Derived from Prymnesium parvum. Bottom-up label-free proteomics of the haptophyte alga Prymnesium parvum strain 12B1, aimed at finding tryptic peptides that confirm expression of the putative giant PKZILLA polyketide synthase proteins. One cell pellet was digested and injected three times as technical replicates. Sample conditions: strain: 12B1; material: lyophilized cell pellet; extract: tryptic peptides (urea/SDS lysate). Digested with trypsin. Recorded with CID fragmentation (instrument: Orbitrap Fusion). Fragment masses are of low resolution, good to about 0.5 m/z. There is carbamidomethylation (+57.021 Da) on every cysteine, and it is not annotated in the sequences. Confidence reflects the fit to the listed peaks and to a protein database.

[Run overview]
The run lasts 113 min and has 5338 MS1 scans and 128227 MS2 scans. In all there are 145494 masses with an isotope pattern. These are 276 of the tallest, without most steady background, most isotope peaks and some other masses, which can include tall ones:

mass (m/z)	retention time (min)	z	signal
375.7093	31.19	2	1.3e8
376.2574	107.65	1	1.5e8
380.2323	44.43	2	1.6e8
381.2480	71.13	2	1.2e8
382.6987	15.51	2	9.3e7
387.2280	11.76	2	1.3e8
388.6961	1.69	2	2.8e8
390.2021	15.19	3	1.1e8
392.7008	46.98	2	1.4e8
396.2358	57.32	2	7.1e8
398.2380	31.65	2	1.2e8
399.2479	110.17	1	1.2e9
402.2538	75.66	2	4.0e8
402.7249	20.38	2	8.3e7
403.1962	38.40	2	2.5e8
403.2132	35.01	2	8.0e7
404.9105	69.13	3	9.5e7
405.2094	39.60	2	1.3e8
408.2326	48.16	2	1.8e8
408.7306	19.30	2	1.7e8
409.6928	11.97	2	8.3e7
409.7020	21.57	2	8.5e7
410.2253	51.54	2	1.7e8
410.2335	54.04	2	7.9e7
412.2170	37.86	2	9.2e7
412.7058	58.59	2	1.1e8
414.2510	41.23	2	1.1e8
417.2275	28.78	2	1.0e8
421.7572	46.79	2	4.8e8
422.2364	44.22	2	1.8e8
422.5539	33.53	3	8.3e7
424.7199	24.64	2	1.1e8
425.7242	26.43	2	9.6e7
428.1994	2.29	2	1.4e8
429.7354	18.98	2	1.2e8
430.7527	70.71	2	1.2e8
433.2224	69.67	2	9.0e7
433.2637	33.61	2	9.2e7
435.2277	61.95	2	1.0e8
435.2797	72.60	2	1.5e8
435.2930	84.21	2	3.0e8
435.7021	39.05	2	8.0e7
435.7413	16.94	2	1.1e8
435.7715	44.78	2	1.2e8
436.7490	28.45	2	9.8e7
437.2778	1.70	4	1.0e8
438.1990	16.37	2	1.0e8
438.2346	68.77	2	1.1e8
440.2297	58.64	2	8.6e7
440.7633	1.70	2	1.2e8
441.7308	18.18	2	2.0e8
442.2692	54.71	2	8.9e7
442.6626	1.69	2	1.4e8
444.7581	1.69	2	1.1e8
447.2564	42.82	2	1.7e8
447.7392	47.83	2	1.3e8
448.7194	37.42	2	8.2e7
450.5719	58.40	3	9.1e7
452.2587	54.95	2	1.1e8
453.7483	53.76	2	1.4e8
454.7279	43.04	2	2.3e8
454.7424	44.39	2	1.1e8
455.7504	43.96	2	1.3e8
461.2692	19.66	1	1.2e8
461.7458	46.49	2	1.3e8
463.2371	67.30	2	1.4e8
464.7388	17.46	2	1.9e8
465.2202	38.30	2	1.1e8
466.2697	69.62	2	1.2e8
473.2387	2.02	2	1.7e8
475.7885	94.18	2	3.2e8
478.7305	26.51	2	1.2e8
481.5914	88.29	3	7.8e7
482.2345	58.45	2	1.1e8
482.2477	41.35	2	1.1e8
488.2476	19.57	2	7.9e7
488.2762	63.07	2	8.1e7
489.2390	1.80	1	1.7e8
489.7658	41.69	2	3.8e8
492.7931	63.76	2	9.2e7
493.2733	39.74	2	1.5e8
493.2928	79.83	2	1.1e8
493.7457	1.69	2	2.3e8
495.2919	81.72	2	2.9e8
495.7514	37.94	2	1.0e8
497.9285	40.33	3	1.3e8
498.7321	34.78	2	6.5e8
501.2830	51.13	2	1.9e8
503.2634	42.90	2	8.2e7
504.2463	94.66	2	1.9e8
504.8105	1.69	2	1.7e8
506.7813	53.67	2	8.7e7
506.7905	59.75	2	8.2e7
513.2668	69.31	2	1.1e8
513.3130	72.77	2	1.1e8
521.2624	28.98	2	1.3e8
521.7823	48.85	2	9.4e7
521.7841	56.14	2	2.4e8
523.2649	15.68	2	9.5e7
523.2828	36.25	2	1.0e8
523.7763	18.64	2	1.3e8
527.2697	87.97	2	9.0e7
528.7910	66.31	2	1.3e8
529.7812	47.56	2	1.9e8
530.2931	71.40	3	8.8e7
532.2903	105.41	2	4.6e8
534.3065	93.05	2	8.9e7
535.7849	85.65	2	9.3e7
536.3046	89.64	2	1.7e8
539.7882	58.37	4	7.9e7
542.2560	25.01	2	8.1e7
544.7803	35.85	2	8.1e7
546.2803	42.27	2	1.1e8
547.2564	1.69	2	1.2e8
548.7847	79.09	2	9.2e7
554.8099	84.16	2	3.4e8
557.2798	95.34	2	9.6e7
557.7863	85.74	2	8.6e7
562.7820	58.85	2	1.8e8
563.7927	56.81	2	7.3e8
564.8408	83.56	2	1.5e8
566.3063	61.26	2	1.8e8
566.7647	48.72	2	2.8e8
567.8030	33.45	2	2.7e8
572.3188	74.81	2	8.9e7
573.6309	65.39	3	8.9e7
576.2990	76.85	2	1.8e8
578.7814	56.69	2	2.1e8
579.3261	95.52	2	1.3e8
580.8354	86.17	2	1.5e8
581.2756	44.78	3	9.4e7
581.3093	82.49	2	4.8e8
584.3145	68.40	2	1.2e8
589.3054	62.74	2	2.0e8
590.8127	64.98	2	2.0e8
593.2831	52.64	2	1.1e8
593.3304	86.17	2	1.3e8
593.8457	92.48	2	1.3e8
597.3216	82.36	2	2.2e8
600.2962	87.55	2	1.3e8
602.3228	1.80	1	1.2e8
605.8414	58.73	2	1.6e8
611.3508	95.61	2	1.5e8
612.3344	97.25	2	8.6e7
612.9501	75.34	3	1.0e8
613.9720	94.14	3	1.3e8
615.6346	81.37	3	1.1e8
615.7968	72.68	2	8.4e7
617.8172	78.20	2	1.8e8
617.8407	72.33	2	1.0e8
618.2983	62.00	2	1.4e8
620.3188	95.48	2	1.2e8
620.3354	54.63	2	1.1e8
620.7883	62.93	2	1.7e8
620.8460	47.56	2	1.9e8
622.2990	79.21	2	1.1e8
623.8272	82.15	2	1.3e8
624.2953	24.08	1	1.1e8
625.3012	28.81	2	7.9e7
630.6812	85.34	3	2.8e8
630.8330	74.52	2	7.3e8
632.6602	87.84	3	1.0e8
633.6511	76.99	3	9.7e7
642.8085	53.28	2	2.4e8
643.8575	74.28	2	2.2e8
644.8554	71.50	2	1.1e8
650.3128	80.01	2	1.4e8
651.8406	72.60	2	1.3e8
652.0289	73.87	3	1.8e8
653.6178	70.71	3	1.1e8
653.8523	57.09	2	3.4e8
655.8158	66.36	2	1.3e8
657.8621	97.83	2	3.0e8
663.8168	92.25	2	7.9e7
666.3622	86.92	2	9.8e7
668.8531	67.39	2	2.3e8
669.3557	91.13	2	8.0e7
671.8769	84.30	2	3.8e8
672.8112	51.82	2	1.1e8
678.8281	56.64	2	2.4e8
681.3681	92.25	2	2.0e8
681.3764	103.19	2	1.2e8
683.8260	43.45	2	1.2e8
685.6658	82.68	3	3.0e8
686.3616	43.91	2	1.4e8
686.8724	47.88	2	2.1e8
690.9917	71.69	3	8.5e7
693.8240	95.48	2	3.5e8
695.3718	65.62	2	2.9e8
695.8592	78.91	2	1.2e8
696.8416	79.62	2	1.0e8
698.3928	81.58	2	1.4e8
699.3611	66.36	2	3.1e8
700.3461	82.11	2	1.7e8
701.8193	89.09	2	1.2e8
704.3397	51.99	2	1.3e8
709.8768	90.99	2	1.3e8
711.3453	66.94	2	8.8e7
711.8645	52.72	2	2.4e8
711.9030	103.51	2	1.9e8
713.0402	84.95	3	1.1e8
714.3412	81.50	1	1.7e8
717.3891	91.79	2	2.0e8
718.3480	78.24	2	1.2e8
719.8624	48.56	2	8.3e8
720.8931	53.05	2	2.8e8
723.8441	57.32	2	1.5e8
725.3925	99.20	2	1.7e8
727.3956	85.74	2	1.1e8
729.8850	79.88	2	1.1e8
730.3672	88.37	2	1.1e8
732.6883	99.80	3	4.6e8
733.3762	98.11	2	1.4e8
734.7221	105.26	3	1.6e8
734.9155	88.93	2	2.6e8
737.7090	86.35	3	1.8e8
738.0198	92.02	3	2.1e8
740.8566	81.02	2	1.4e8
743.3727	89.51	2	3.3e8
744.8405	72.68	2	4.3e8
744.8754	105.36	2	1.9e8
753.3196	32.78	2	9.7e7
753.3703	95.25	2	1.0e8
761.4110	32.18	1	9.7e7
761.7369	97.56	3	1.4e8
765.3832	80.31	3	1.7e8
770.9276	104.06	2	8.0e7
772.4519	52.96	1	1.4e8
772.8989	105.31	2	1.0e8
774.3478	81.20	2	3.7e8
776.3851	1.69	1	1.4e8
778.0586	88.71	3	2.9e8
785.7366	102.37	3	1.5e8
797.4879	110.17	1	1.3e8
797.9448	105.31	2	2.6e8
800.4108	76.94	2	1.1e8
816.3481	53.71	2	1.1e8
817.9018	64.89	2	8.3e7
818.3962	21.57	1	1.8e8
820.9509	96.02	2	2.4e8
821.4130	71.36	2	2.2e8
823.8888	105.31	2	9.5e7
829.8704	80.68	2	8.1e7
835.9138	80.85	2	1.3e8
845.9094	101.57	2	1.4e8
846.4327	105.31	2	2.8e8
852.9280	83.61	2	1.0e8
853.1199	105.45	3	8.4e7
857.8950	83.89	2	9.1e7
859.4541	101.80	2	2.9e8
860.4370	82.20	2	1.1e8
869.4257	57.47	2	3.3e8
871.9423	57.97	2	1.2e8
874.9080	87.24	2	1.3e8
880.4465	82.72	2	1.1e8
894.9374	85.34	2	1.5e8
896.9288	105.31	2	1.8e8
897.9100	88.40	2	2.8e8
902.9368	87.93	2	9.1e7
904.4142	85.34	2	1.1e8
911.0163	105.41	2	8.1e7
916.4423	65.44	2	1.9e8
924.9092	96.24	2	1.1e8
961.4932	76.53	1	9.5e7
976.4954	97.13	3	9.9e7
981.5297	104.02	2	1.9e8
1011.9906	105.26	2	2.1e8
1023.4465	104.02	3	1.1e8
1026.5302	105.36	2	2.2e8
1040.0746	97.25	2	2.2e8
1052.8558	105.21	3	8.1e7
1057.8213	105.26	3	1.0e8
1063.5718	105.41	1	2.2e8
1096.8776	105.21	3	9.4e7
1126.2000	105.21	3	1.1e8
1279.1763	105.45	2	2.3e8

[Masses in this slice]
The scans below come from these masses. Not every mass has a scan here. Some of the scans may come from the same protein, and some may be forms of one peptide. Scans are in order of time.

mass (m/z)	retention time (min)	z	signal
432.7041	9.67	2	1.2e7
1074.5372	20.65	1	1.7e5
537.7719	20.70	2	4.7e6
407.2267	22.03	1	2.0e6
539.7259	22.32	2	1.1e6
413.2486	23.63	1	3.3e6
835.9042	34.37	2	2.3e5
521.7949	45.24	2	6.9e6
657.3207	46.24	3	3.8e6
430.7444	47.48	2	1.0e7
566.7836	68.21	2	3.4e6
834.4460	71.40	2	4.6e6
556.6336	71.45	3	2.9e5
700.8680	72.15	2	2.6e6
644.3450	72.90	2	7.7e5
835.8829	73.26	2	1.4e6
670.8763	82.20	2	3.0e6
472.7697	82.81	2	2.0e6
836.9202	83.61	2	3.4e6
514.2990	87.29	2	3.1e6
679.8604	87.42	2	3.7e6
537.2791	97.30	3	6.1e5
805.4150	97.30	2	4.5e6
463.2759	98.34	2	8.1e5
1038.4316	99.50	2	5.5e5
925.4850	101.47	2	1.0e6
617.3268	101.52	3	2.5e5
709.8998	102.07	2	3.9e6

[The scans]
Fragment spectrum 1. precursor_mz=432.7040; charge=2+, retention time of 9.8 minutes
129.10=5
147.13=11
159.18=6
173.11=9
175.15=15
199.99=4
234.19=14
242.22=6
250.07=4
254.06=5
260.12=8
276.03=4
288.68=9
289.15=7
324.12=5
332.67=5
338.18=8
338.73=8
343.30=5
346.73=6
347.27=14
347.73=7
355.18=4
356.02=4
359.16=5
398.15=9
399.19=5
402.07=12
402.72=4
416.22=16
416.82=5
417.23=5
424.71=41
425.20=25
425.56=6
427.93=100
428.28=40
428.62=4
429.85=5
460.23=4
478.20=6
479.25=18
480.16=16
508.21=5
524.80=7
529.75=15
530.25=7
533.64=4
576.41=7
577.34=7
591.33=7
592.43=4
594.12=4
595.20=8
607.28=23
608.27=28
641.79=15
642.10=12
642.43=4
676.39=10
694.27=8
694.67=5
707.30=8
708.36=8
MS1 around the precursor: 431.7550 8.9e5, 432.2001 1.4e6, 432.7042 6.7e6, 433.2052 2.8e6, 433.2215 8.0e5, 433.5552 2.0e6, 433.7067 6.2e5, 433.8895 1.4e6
Fragment assignments: none made
First choice: unknown

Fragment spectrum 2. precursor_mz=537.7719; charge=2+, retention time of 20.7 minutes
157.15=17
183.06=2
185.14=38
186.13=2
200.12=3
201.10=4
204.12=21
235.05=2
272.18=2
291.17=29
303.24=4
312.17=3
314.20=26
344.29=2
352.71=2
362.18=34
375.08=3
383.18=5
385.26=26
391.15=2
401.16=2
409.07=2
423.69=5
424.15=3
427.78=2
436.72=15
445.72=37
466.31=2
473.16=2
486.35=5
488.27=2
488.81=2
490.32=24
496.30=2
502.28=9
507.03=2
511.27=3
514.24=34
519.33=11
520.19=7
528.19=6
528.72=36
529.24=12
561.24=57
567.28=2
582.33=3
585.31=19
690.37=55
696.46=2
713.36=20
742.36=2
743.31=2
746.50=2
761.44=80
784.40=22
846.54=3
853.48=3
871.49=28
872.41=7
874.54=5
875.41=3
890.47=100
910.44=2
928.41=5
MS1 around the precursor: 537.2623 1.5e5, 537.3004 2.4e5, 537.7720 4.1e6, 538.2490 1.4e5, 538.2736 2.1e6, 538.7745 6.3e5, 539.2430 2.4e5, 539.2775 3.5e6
Fragment assignments:
a2+	157.15
b2+	185.14
y2+	204.12
y3+	291.17
b3+	314.20
y4-H2O+	344.29
y4+	362.18
b4+	385.26
y9-H2O++	436.72
y9++	445.72
y5-NH3+	473.16
a5+	486.35
y5+	490.32
b5-H2O+	496.30
y10++	502.28
b5+	514.24
prec-H2O++	528.72
y6+	561.24
b6-H2O+	567.28
b6+	585.31
y7+	690.37
b7-NH3+	696.46
b7+	713.36
y8+	761.44
b8+	784.40
b9-H2O+	853.48
b9+	871.49
y9+	890.47
b10-H2O+	910.44
b10+	928.41
First choice: ALEAEAQASGK (0.99)
Protein: glycine--tRNA ligase (AB1Y20_018884, A0AB34JPR1)

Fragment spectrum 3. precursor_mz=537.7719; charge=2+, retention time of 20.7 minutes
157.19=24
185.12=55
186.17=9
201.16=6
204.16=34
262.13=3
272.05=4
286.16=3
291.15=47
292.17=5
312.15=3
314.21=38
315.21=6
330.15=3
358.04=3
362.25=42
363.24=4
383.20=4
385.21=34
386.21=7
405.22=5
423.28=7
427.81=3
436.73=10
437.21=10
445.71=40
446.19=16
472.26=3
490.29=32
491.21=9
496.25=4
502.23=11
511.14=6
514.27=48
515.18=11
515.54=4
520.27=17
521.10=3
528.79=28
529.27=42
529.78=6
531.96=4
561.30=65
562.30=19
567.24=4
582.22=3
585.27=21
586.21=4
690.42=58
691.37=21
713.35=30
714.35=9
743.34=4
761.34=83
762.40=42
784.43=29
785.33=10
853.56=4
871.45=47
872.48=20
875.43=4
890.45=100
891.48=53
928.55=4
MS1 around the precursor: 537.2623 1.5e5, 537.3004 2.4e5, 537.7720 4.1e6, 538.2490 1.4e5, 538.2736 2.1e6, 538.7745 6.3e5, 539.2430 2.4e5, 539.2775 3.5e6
The same precursor as scan 2 and at about the same time. Shared peaks include that scan's y4+, y5+, y6+, y7+, y8+, y9+, y9++ and y10++.
Fragment assignments:
a2+	157.19
b2+	185.12
y2+	204.16
a3+	286.16
y3+	291.15
b3+	314.21
y4+	362.25
y4+ isotope	363.24
b4+	385.21
b4+ isotope	386.21
y9-H2O++	436.73
y9++	445.71
y5-H2O+	472.26
y5+	490.29
y5+ isotope	491.21
b5-H2O+	496.25
y10++	502.23
b5+	514.27
b5+ isotope	515.18
prec-H2O++	528.79
y6+	561.30
y6+ isotope	562.30
b6-H2O+	567.24
b6+	585.27
b6+ isotope	586.21
y7+	690.42
y7+ isotope	691.37
b7+	713.35
b7+ isotope	714.35
y8-H2O+	743.34
y8+	761.34
y8+ isotope	762.40
b8+	784.43
b8+ isotope	785.33
b9-H2O+	853.56
b9+	871.45
y9+	890.45
y9+ isotope	891.48
b10+	928.55
First choice: ALEAEAQASGK (0.99)
Protein: glycine--tRNA ligase (AB1Y20_018884, A0AB34JPR1)

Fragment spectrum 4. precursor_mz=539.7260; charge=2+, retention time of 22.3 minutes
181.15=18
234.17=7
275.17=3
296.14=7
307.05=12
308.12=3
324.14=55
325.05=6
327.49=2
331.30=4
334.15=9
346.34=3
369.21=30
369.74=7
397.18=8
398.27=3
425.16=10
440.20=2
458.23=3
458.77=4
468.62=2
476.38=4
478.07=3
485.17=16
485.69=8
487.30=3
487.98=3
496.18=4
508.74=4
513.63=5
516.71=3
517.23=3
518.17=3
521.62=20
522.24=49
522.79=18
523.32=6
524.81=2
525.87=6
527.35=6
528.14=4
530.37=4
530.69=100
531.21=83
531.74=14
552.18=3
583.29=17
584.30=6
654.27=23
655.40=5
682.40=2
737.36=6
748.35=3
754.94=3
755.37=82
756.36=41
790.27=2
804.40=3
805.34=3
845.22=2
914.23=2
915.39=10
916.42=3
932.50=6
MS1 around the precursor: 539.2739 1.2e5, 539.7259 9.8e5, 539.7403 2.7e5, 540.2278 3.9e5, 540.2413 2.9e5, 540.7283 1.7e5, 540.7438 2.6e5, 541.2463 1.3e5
Fragment assignments:
y2+	234.17
a2+	296.14
b2-NH3+	307.05
b2+	324.14
y7-H2O++	369.21
b3+	425.16
y8++	458.23
b4+	496.18
prec-H2O++	530.69
y5+	583.29
y5+ isotope	584.30
y6+	654.27
y6+ isotope	655.40
b6+	682.40
y7-H2O+	737.36
y7+	755.37
y7+ isotope	756.36
y8+	915.39
y8+ isotope	916.42
b8+	932.50
First choice: YCTAGEYSK (0.99)
Protein: Peptidase S53 domain-containing protein (AB1Y20_018195, A0AB34JMS3)

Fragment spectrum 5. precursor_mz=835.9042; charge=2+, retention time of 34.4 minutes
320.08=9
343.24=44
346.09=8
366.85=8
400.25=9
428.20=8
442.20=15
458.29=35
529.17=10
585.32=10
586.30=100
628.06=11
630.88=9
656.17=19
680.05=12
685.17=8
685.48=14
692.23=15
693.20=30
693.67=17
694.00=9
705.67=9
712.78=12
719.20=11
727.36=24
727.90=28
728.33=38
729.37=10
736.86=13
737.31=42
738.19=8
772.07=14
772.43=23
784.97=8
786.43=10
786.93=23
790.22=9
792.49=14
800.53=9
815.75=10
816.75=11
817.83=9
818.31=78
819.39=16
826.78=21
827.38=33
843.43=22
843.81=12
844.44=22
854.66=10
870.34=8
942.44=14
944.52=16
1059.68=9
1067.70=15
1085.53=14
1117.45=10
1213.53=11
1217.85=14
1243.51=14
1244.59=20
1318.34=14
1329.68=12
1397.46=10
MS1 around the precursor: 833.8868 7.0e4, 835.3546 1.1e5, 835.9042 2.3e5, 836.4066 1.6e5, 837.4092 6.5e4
Fragment assignments:
y3+	343.24
a5+	400.25
b5+	428.20
y4+	458.29
y5+	529.17
a7+	585.32
y6+	586.30
y14++	680.05
y7+	685.48
b8+	727.36
y16++	737.31
y8+	786.43
prec-H2O++	827.38
y9+	843.43
y10+	944.52
b12+	1085.53
b14+	1213.53
y13+	1243.51
First choice: VVGGDGQNTGTVGADPAR (0.99)
Protein: GPS domain-containing protein (AB1Y20_023340, A0AB34JG27)

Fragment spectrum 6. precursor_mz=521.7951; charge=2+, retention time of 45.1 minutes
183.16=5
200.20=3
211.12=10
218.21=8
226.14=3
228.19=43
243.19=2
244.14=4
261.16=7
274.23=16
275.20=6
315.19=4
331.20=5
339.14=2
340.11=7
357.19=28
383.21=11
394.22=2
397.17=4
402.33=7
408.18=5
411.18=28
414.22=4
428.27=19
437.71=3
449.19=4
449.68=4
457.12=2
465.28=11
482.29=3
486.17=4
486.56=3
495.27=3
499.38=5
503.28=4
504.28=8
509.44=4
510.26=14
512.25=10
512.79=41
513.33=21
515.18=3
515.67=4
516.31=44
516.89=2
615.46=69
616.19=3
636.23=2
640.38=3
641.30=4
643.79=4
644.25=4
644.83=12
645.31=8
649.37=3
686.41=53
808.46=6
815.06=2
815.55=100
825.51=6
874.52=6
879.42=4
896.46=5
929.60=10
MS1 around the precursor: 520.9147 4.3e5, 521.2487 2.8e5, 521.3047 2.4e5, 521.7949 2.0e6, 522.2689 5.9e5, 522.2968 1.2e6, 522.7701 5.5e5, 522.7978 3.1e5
Fragment assignments:
b2-NH3+	211.12
y2+	218.21
b2+	228.19
y3+	331.20
b3-H2O+	339.14
b3-NH3+	340.11
b3+	357.19
y4+	402.33
b4-NH3+	411.18
b4+	428.27
y9++	465.28
b5-NH3+	510.26
prec-H2O++	512.79
y5+	516.31
y6+	615.46
b6+	641.30
y7+	686.41
b8-NH3+	808.46
y8+	815.55
b8+	825.51
b9-NH3+	879.42
b9+	896.46
y9+	929.60
First choice: LNEAVNALAK (0.99)
Protein: glycine--tRNA ligase (AB1Y20_018884, A0AB34JPR1)

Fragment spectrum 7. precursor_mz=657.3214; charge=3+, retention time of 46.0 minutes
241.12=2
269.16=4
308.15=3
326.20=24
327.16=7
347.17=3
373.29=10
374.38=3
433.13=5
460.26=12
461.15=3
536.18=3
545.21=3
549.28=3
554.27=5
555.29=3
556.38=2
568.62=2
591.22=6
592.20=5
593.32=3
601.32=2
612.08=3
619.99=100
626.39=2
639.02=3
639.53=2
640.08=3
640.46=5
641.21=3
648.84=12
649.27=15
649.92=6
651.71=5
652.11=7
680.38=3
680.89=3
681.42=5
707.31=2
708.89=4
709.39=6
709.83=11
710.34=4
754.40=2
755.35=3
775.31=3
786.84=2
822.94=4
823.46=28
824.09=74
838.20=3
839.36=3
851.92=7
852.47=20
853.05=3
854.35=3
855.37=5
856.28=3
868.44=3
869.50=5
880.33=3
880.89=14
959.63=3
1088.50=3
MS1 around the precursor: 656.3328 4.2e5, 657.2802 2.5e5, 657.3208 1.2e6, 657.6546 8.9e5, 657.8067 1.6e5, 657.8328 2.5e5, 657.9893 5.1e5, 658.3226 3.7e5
Fragment assignments: none made
First choice: not identified

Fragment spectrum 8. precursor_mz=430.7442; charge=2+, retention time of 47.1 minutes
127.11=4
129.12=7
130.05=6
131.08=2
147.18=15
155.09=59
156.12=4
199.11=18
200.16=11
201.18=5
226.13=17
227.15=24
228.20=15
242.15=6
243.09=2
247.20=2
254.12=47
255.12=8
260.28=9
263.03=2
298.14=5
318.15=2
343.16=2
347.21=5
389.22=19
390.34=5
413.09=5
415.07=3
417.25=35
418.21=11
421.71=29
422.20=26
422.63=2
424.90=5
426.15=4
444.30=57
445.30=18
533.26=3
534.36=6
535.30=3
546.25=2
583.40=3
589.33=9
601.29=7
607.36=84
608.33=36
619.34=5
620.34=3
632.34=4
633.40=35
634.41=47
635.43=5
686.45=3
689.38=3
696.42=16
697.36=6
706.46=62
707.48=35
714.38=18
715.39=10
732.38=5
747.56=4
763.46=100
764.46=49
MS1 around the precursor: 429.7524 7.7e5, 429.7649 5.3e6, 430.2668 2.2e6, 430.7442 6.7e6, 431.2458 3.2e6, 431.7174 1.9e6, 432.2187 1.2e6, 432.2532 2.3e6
Fragment assignments: none made
First choice: no peptide assigned

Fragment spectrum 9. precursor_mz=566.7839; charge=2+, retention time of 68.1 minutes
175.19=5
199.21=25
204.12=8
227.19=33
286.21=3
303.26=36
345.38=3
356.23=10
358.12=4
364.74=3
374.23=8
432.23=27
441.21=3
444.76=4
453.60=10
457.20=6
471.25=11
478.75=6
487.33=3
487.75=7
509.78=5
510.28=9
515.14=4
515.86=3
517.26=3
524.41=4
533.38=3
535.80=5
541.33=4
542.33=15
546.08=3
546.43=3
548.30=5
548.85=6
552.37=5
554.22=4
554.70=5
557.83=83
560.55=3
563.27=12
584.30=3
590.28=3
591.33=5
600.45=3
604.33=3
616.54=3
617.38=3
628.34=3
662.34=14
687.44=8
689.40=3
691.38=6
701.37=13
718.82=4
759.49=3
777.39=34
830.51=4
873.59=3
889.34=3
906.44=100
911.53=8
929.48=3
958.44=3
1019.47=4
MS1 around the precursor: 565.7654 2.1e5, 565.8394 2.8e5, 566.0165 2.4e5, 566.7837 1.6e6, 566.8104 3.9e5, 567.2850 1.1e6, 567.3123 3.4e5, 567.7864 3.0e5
Fragment assignments:
y1+	175.19
a2+	199.21
b2+	227.19
y2-NH3+	286.21
y2+	303.26
b3+	356.23
y3+	432.23
y7++	453.60
b4+	471.25
y8++	510.28
a5+	542.33
b5-H2O+	552.37
prec-H2O++	557.83
y4+	563.27
y5+	662.34
b6+	701.37
y6+	777.39
b7+	830.51
y7-NH3+	889.34
y7+	906.44
b8+	958.44
y8+	1019.47
First choice: LLEDVMEQR (0.99)
Protein: glycine--tRNA ligase (AB1Y20_018884, A0AB34JPR1)

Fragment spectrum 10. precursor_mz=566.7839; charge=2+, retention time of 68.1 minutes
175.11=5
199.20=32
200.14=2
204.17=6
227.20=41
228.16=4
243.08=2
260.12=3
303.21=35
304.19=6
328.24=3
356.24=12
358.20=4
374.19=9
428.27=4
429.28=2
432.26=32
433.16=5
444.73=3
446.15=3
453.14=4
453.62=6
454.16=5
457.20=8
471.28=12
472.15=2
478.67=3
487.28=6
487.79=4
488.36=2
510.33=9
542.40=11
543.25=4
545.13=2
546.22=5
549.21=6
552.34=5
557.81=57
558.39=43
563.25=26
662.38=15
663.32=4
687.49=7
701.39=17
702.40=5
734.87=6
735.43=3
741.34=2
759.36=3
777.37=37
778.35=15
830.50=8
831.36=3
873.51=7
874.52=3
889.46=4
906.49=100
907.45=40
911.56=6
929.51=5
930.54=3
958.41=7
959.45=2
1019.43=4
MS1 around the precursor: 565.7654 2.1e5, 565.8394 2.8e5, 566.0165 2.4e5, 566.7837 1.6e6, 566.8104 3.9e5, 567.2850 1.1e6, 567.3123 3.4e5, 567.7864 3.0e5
Same precursor as scan 9 and at about the same time. Shared peaks include scan 9's y2+, y3+, y4+, y5+, y6+, y7+, y8+ and y8++.
Fragment assignments:
y1+	175.11
a2+	199.20
b2+	227.20
y2+	303.21
a3+	328.24
b3+	356.24
y3+	432.26
y3+ isotope	433.16
b4+	471.28
b4+ isotope	472.15
y8++	510.33
a5+	542.40
y4-NH3+	546.22
b5-H2O+	552.34
prec-H2O++	557.81
y4+	563.25
y5+	662.38
y5+ isotope	663.32
b6+	701.39
b6+ isotope	702.40
y6-H2O+	759.36
y6+	777.37
y6+ isotope	778.35
b7+	830.50
b7+ isotope	831.36
y7-NH3+	889.46
y7+	906.49
y7+ isotope	907.45
b8+	958.41
b8+ isotope	959.45
y8+	1019.43
First choice: LLEDVMEQR (0.99)
Protein: glycine--tRNA ligase (AB1Y20_018884, A0AB34JPR1)

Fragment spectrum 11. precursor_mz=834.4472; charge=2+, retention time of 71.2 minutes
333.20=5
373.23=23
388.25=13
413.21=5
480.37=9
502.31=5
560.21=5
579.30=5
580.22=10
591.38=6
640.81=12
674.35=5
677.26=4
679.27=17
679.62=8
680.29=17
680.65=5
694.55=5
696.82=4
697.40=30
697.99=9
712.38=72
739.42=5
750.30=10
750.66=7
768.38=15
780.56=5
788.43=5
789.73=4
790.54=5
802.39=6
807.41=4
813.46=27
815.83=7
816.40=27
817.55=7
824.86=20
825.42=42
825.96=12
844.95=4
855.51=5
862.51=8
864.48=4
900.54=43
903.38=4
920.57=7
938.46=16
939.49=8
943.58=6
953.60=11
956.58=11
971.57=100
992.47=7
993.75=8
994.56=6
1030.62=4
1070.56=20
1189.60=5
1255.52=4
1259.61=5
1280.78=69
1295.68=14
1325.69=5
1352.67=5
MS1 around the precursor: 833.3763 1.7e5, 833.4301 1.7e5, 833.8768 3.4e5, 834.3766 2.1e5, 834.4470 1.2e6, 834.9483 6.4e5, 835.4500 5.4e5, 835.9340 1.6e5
Fragment assignments:
y3+	373.23
b4+	388.25
y4+	502.31
b6-H2O+	580.22
y12++	640.81
b7-H2O+	679.27
b7-NH3+	680.29
b7+	697.40
y6+	712.38
b8+	768.38
y7+	813.46
prec-H2O++	825.42
b9+	855.51
y8+	900.54
b10-H2O+	938.46
y9-H2O+	953.60
b10+	956.58
y9+	971.57
y10+	1070.56
y12+	1280.78
b13+	1295.68
First choice: ATNTPLVASTPLETPR (0.99)
Protein: glycine--tRNA ligase (AB1Y20_018884, A0AB34JPR1)

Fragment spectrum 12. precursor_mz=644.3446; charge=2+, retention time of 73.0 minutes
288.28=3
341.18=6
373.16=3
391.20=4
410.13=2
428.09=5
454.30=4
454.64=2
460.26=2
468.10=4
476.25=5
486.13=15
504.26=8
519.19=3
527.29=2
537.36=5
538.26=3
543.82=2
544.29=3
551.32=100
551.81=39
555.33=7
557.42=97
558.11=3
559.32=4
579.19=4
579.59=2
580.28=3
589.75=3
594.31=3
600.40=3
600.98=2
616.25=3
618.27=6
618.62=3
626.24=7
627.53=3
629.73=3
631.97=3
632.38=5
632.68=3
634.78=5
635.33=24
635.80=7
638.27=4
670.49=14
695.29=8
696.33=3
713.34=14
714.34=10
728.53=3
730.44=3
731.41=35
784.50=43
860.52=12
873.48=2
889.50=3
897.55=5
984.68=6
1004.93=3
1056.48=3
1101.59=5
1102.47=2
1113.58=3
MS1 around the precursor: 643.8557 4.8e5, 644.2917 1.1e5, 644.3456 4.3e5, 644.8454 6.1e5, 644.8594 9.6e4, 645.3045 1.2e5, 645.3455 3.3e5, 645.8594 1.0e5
Fragment assignments:
y2+	288.28
b4-H2O+	373.16
b4+	391.20
y4+	460.26
a5+	476.25
b5-H2O+	486.13
b5+	504.26
y5+	557.42
b6+	618.27
prec-H2O++	635.33
y6+	670.49
b7-H2O+	713.34
b7+	731.41
y7+	784.50
y8+	897.55
y9+	984.68
First choice: SSESINIPATLR (0.99)
Protein: Peptidase S53 domain-containing protein (AB1Y20_018195, A0AB34JMS3)

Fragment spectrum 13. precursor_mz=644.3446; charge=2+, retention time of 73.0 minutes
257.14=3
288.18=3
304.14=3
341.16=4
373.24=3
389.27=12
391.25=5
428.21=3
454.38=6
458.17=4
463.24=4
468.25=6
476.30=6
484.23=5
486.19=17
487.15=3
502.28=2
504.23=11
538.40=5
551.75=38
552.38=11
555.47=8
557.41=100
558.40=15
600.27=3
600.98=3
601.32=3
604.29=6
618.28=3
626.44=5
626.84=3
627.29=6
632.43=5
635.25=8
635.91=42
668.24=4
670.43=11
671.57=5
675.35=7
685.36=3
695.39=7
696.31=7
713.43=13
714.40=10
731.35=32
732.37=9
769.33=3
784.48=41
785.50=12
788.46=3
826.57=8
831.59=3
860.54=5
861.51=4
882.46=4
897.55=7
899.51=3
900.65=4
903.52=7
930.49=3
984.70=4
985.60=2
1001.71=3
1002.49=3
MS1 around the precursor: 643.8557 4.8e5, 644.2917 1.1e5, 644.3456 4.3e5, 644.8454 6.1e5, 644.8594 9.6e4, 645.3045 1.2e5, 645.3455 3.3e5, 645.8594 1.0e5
The same precursor as scan 12 and at about the same time. The peaks in common include that scan's b5+, b6+, b7+, y2+, y5+, y6+, y7+ and y8+.
Fragment assignments:
y2+	288.18
b3+	304.14
b4-H2O+	373.24
y3+	389.27
b4+	391.25
a5+	476.30
b5-H2O+	486.19
b5-H2O+ isotope	487.15
b5+	504.23
y5+	557.41
y5+ isotope	558.40
b6-H2O+	600.27
b6+	618.28
prec-H2O++	635.25
y6+	670.43
y6+ isotope	671.57
b7-H2O+	713.43
b7+	731.35
b7+ isotope	732.37
y7+	784.48
y7+ isotope	785.50
b9-NH3+	882.46
y8+	897.55
b9+	899.51
First choice: SSESINIPATLR (0.99)
Protein: Peptidase S53 domain-containing protein (AB1Y20_018195, A0AB34JMS3)

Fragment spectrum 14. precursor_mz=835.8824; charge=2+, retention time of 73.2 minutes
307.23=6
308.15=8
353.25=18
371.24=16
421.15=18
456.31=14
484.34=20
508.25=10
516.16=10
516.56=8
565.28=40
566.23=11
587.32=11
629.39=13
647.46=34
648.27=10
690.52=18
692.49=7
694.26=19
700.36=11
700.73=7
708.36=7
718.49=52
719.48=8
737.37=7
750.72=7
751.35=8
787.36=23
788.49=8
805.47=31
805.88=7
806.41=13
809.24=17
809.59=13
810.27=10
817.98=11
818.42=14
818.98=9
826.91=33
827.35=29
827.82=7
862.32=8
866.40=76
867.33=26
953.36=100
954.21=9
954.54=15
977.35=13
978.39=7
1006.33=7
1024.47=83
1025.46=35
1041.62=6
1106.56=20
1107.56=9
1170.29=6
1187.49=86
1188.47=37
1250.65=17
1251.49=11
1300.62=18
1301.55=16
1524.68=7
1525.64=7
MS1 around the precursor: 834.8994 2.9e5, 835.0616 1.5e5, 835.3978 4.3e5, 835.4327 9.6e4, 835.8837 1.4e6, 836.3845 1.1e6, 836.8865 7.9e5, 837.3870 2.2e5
Fragment assignments:
y2+	307.23
b4-H2O+	353.25
b4+	371.24
y3+	421.15
a5+	456.31
b5+	484.34
y4+	508.25
y5+	565.28
y5+ isotope	566.23
b6-H2O+	629.39
b6+	647.46
b6+ isotope	648.27
a7+	690.52
y6+	694.26
b7-H2O+	700.36
b7+	718.49
b7+ isotope	719.48
y14++	750.72
b8+	805.47
y7+	809.24
prec-H2O++	826.91
y8+	866.40
y8+ isotope	867.33
y9+	953.36
y9+ isotope	954.21
y10-H2O+	1006.33
y10+	1024.47
y10+ isotope	1025.46
b11+	1106.56
b11+ isotope	1107.56
y11+	1187.49
y11+ isotope	1188.47
b13+	1250.65
b13+ isotope	1251.49
y12+	1300.62
y12+ isotope	1301.55
b15+	1524.68
b15+ isotope	1525.64
First choice: GISLLYASGDEGSNCK (0.99)
Protein: Peptidase S53 domain-containing protein (AB1Y20_018195, A0AB34JMS3)

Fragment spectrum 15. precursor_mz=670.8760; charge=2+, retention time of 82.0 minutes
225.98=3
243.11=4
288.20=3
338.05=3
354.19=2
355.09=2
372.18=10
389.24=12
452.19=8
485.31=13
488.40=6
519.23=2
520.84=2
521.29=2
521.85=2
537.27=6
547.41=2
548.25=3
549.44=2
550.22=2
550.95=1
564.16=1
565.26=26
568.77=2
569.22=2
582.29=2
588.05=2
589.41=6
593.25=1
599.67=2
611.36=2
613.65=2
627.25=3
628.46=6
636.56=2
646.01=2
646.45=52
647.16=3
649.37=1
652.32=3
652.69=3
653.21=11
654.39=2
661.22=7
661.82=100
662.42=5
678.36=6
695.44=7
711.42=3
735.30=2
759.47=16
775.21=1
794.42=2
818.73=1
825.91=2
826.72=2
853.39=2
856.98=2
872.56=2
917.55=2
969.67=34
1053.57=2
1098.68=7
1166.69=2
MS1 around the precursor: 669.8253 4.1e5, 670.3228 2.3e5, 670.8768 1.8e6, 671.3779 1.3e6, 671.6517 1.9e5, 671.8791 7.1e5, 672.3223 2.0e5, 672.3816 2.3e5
Fragment assignments:
b2-NH3+	225.98
b2+	243.11
y2+	288.20
b3-NH3+	355.09
b3+	372.18
y3+	389.24
b4-NH3+	452.19
y9++	485.31
y4+	488.40
b5-NH3+	565.26
y5+	589.41
y6-H2O+	628.46
y6+	646.45
prec-H2O++	661.82
b6-NH3+	678.36
b6+	695.44
b7-NH3+	735.30
y7+	759.47
b8+	853.39
y8+	872.56
y9+	969.67
b10+	1053.57
y10+	1098.68
b11+	1166.69
First choice: QNEPLLGTVTLR (0.99)
Protein: glycine--tRNA ligase (AB1Y20_018884, A0AB34JPR1)

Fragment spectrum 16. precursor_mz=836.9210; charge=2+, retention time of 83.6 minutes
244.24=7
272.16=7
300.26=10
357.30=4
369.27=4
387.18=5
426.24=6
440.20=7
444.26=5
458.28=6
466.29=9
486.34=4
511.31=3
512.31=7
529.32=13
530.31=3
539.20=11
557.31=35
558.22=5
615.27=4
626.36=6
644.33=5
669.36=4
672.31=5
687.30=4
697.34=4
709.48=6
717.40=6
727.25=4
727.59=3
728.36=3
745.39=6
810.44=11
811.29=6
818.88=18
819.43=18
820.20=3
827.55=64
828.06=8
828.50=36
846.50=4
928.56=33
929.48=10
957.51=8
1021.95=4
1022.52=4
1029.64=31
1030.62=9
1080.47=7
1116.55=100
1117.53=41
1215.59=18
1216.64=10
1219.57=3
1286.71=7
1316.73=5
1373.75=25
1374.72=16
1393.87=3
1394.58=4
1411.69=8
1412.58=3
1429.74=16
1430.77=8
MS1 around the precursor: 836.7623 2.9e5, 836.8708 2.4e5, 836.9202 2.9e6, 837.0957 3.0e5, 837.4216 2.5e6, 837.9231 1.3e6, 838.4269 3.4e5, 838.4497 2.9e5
Fragment assignments:
y2+	244.24
a2+	272.16
b2+	300.26
y3+	357.30
b3-H2O+	369.27
b3+	387.18
b4-H2O+	440.20
b4+	458.28
y4+	486.34
a5+	529.32
b5+	557.31
b5+ isotope	558.22
y5+	615.27
b6-H2O+	626.36
b6+	644.33
b7+	745.39
y7-NH3+	810.44
y7-NH3+ isotope	811.29
y7+	827.55
prec-H2O++	828.06
b8+	846.50
y8+	928.56
y8+ isotope	929.48
y9+	1029.64
y9+ isotope	1030.62
y10+	1116.55
y10+ isotope	1117.53
y11+	1215.59
y11+ isotope	1216.64
y12+	1286.71
b12+	1316.73
y13+	1373.75
y13+ isotope	1374.72
b13-H2O+	1411.69
b13-H2O+ isotope	1412.58
b13+	1429.74
b13+ isotope	1430.77
First choice: WLSAVSTTPDEEIPK (0.99)
Protein: Peptidase S53 domain-containing protein (AB1Y20_018195, A0AB34JMS3)

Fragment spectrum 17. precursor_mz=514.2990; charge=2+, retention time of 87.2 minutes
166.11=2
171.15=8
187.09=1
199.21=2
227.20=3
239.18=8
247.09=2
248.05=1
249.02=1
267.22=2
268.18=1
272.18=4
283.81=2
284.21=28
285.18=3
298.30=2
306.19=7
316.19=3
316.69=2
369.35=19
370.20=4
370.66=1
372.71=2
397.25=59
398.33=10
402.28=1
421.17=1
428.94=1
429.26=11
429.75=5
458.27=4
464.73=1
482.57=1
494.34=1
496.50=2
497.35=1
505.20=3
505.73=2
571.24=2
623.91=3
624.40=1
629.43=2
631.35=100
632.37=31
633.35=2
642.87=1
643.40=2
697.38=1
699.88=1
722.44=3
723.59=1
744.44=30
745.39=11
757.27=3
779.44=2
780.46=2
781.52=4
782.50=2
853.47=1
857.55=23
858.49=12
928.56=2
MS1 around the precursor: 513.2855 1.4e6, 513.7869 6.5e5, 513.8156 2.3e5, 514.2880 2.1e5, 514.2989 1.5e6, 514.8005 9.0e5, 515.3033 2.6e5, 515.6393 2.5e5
Fragment assignments:
b2+	171.15
b3+	284.21
y2+	306.19
y5++	316.19
a4+	369.35
y6++	372.71
b4+	397.25
b4+ isotope	398.33
y7++	429.26
y5+	631.35
y5+ isotope	632.37
b7+	722.44
b7+ isotope	723.59
y6+	744.44
y6+ isotope	745.39
y7+	857.55
y7+ isotope	858.49
First choice: VAILPLDMR (0.99)
Protein: glycine--tRNA ligase (AB1Y20_018884, A0AB34JPR1)

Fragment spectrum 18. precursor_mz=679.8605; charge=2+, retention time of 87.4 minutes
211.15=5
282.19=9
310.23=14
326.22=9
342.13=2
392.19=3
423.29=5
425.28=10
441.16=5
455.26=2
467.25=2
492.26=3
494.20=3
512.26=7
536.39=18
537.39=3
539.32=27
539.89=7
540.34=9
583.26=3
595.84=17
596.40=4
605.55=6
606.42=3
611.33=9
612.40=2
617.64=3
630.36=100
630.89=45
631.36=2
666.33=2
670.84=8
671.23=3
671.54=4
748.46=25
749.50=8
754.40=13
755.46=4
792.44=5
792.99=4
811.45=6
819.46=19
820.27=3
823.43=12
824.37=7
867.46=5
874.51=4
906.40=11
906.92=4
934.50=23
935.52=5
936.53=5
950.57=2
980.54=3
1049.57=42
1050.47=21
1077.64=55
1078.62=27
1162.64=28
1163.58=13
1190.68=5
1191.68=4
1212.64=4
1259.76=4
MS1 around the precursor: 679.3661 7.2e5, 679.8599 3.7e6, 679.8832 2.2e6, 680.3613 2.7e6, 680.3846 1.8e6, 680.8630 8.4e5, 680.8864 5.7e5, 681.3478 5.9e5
Fragment assignments:
a3+	282.19
y2+ or b3+	310.23
y3+	423.29
b4+	425.28
a5+	512.26
y4+	536.39
y4+ isotope	537.39
b5+	540.34
b6+	611.33
b6+ isotope	612.40
y11++	630.36
prec-H2O++	670.84
y6+	748.46
y6+ isotope	749.50
y7+	819.46
y7+ isotope	820.27
b8+	823.43
b8+ isotope	824.37
y8+	934.50
y8+ isotope	935.52
b9+	936.53
y9+	1049.57
y9+ isotope	1050.47
y10+	1162.64
y10+ isotope	1163.58
b11+	1212.64
y11+	1259.76
First choice: VPLDDAPDLLYK (0.99)
Protein: glycine--tRNA ligase (AB1Y20_018884, A0AB34JPR1)

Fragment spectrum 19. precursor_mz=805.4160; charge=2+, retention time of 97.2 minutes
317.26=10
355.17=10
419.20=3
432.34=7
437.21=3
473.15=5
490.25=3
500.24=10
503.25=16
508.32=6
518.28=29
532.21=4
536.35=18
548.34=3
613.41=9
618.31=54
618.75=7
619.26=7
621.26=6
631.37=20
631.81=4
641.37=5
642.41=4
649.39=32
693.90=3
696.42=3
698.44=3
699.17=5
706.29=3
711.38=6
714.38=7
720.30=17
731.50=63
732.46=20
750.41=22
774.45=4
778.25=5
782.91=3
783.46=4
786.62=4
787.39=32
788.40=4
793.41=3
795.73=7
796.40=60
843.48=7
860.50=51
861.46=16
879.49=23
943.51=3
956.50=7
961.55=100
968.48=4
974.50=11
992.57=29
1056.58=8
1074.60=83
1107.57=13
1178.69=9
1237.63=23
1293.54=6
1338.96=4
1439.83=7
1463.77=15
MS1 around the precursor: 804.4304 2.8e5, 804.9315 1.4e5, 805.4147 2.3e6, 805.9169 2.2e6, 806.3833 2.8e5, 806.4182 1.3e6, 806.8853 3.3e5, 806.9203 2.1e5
Fragment assignments:
y3+	317.26
b4-H2O+	355.17
y4+	432.34
y5+	503.25
a5+	508.32
b5-H2O+	518.28
b5+	536.35
y6+	618.31
b6-H2O+	631.37
b6+	649.39
y7-NH3+	714.38
y13++	720.30
y7+	731.50
b7+	750.41
prec-H2O++	796.40
y8-NH3+	843.48
y8+	860.50
b8+	879.49
y9-H2O+	943.51
y9+	961.55
b9-H2O+	974.50
b9+	992.57
y10-H2O+	1056.58
y10+	1074.60
b10+	1107.57
b11+	1178.69
y11+	1237.63
b12+	1293.54
y13+	1439.83
b14+	1463.77
First choice: AVTTYLTELDADGLK (0.99)
Protein: glycine--tRNA ligase (AB1Y20_018884, A0AB34JPR1)

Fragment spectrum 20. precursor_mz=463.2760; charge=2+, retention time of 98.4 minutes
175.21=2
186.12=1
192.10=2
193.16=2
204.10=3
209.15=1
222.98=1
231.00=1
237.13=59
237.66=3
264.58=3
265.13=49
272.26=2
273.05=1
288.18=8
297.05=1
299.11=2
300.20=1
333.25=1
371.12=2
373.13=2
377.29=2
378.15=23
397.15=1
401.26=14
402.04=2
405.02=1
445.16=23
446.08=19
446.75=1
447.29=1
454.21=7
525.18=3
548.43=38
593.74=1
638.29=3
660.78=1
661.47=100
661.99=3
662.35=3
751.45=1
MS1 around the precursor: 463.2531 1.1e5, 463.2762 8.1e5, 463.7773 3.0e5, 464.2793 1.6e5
Fragment assignments:
a2+	237.13
b2+	265.13
y2+	288.18
b3+	378.15
y3+	401.26
prec-H2O++	454.21
b4+	525.18
y4+	548.43
b5+	638.29
y5+	661.47
First choice: TYLFLLR (0.99)
Protein: glycine--tRNA ligase (AB1Y20_018884, A0AB34JPR1)

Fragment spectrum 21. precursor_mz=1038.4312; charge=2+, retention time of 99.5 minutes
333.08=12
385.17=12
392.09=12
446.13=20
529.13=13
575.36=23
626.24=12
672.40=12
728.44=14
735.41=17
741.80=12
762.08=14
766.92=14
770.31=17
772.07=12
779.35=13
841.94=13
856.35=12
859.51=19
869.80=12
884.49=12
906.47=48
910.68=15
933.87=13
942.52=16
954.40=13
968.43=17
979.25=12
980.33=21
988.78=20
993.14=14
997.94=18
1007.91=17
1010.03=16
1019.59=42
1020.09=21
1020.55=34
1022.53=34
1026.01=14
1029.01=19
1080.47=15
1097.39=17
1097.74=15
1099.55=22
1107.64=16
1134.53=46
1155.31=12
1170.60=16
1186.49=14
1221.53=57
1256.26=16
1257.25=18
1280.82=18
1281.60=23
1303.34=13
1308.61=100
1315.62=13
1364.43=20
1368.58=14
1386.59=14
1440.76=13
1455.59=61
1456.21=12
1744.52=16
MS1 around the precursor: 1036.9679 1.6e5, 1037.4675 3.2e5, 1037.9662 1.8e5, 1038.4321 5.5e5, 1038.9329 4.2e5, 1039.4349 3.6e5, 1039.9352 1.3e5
Fragment assignments:
y3+	333.08
a5+	446.13
y5+	575.36
y6-H2O+	672.40
y13++	728.44
y15++	859.51
y8+	906.47
y18++	1010.03
y9+	1019.59
y10+	1134.53
b11+	1170.60
y11+	1221.53
y12+	1308.61
b13-H2O+	1368.58
b13+	1386.59
y13+	1455.59
First choice: GGDEDFFSSDLTDDELSAR (0.99)
Protein: AB hydrolase-1 domain-containing protein (AB1Y20_017212, A0AB34ICH7)

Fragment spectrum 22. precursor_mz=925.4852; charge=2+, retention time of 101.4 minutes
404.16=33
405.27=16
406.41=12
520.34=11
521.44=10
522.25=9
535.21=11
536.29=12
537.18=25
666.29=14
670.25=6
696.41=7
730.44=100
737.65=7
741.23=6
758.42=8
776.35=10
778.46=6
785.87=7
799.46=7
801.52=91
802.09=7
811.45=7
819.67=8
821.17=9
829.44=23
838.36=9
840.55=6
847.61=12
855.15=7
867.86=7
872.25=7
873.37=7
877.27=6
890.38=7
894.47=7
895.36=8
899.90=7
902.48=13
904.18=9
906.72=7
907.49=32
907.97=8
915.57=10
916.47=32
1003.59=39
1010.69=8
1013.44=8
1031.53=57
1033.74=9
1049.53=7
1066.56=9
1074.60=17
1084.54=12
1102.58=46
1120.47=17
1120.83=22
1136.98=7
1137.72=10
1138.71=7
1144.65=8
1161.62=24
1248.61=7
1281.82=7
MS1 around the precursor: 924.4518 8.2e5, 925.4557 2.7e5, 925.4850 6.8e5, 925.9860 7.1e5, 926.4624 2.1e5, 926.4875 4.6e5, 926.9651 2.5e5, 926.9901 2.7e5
Fragment assignments:
y4+	520.34
y6+	730.44
b9-H2O+	758.42
b9+	776.35
y7+	801.52
b10-H2O+	829.44
y8+	902.48
prec-H2O++	916.47
y9+	1003.59
b12-H2O+	1031.53
b12+	1049.53
y10+	1074.60
b13-H2O+	1102.58
b13+	1120.47
y11-NH3+	1144.65
y11+	1161.62
y12+	1248.61
First choice: AAAVFAASSATTAPLEMLK (0.99)
Protein: Sugar phosphate transporter domain-containing protein (AB1Y20_016946, A0AB34IBM8)

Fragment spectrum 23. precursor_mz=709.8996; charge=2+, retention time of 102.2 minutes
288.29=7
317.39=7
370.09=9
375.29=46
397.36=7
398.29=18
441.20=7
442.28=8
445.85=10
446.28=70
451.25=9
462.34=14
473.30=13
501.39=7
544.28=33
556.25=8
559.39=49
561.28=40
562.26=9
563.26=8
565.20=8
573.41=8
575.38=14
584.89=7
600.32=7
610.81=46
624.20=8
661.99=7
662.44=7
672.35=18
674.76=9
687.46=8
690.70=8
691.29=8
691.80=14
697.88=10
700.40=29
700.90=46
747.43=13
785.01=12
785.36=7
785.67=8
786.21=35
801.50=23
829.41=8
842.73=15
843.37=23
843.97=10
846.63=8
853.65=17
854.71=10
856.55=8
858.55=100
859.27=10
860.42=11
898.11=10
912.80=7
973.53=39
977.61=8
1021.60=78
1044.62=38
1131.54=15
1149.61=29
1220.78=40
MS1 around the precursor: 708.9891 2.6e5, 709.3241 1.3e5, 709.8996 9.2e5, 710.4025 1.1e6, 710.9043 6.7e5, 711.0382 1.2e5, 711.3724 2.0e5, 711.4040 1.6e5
Fragment assignments:
y2+	288.29
y3+	375.29
b4+	398.29
y4+	446.28
b5-NH3+	544.28
y5+	559.39
b5+	561.28
b5+ isotope	562.26
y10++	575.38
b6-H2O+	600.32
y11++	610.81
y6+	672.35
prec-H2O++	700.90
b7+	747.43
y7+	801.50
b8-NH3+	843.37
y8+	858.55
b8+	860.42
b9+	973.53
y9+	1021.60
b10+	1044.62
b11+	1131.54
y10+	1149.61
y11+	1220.78
First choice: VVAQYGELLASLR (0.99)
Protein: glycine--tRNA ligase (AB1Y20_018884, A0AB34JPR1)

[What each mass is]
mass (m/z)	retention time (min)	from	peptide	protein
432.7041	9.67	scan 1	unlabelled	-
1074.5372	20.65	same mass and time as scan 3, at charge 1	ALEAEAQASGK	glycine--tRNA ligase (A0AB34JPR1)
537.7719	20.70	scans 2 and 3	ALEAEAQASGK	glycine--tRNA ligase (A0AB34JPR1)
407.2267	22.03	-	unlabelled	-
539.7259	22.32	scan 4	YCTAGEYSK	Peptidase S53 domain-containing protein (A0AB34JMS3)
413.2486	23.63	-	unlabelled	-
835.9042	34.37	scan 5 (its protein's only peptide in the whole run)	VVGGDGQNTGTVGADPAR	GPS domain-containing protein (A0AB34JG27) (rests on one peptide)
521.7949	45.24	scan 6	LNEAVNALAK	glycine--tRNA ligase (A0AB34JPR1)
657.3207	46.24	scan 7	unlabelled	-
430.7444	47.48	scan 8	unlabelled	-
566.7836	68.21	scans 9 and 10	LLEDVMEQR	glycine--tRNA ligase (A0AB34JPR1)
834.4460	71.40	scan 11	ATNTPLVASTPLETPR	glycine--tRNA ligase (A0AB34JPR1)
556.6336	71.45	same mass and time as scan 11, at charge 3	ATNTPLVASTPLETPR	glycine--tRNA ligase (A0AB34JPR1)
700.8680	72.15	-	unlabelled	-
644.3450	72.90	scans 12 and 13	SSESINIPATLR	Peptidase S53 domain-containing protein (A0AB34JMS3)
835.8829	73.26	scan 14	GISLLYASGDEGSNCK	Peptidase S53 domain-containing protein (A0AB34JMS3)
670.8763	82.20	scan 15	QNEPLLGTVTLR	glycine--tRNA ligase (A0AB34JPR1)
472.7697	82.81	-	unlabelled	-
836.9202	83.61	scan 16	WLSAVSTTPDEEIPK	Peptidase S53 domain-containing protein (A0AB34JMS3)
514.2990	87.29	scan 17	VAILPLDMR	glycine--tRNA ligase (A0AB34JPR1)
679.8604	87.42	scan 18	VPLDDAPDLLYK	glycine--tRNA ligase (A0AB34JPR1)
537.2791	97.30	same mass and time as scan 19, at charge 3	AVTTYLTELDADGLK	glycine--tRNA ligase (A0AB34JPR1)
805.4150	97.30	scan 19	AVTTYLTELDADGLK	glycine--tRNA ligase (A0AB34JPR1)
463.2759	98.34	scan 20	TYLFLLR	glycine--tRNA ligase (A0AB34JPR1)
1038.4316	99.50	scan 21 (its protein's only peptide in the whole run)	GGDEDFFSSDLTDDELSAR	AB hydrolase-1 domain-containing protein (A0AB34ICH7) (rests on one peptide)
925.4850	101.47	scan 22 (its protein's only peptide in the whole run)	AAAVFAASSATTAPLEMLK	Sugar phosphate transporter domain-containing protein (A0AB34IBM8) (rests on one peptide)
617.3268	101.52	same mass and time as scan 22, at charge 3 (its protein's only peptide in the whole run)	AAAVFAASSATTAPLEMLK	Sugar phosphate transporter domain-containing protein (A0AB34IBM8) (rests on one peptide)
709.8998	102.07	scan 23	VVAQYGELLASLR	glycine--tRNA ligase (A0AB34JPR1)

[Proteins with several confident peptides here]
- Scans 2, 3, 6, 9, 10, 11, 15, 17, 18, 19, 20 and 23: 10 peptides of glycine--tRNA ligase (AB1Y20_018884, A0AB34JPR1). These scans cover residues 113-121, 309-315, 371-386, 411-436, 533-554, 601-612, 622-633 and 679-688 of its 704 residues.
- Scans 4, 12, 13, 14 and 16: 4 peptides of Peptidase S53 domain-containing protein (AB1Y20_018195, A0AB34JMS3). These scans cover residues 189-200, 240-248, 310-324 and 356-371 of its 559 residues.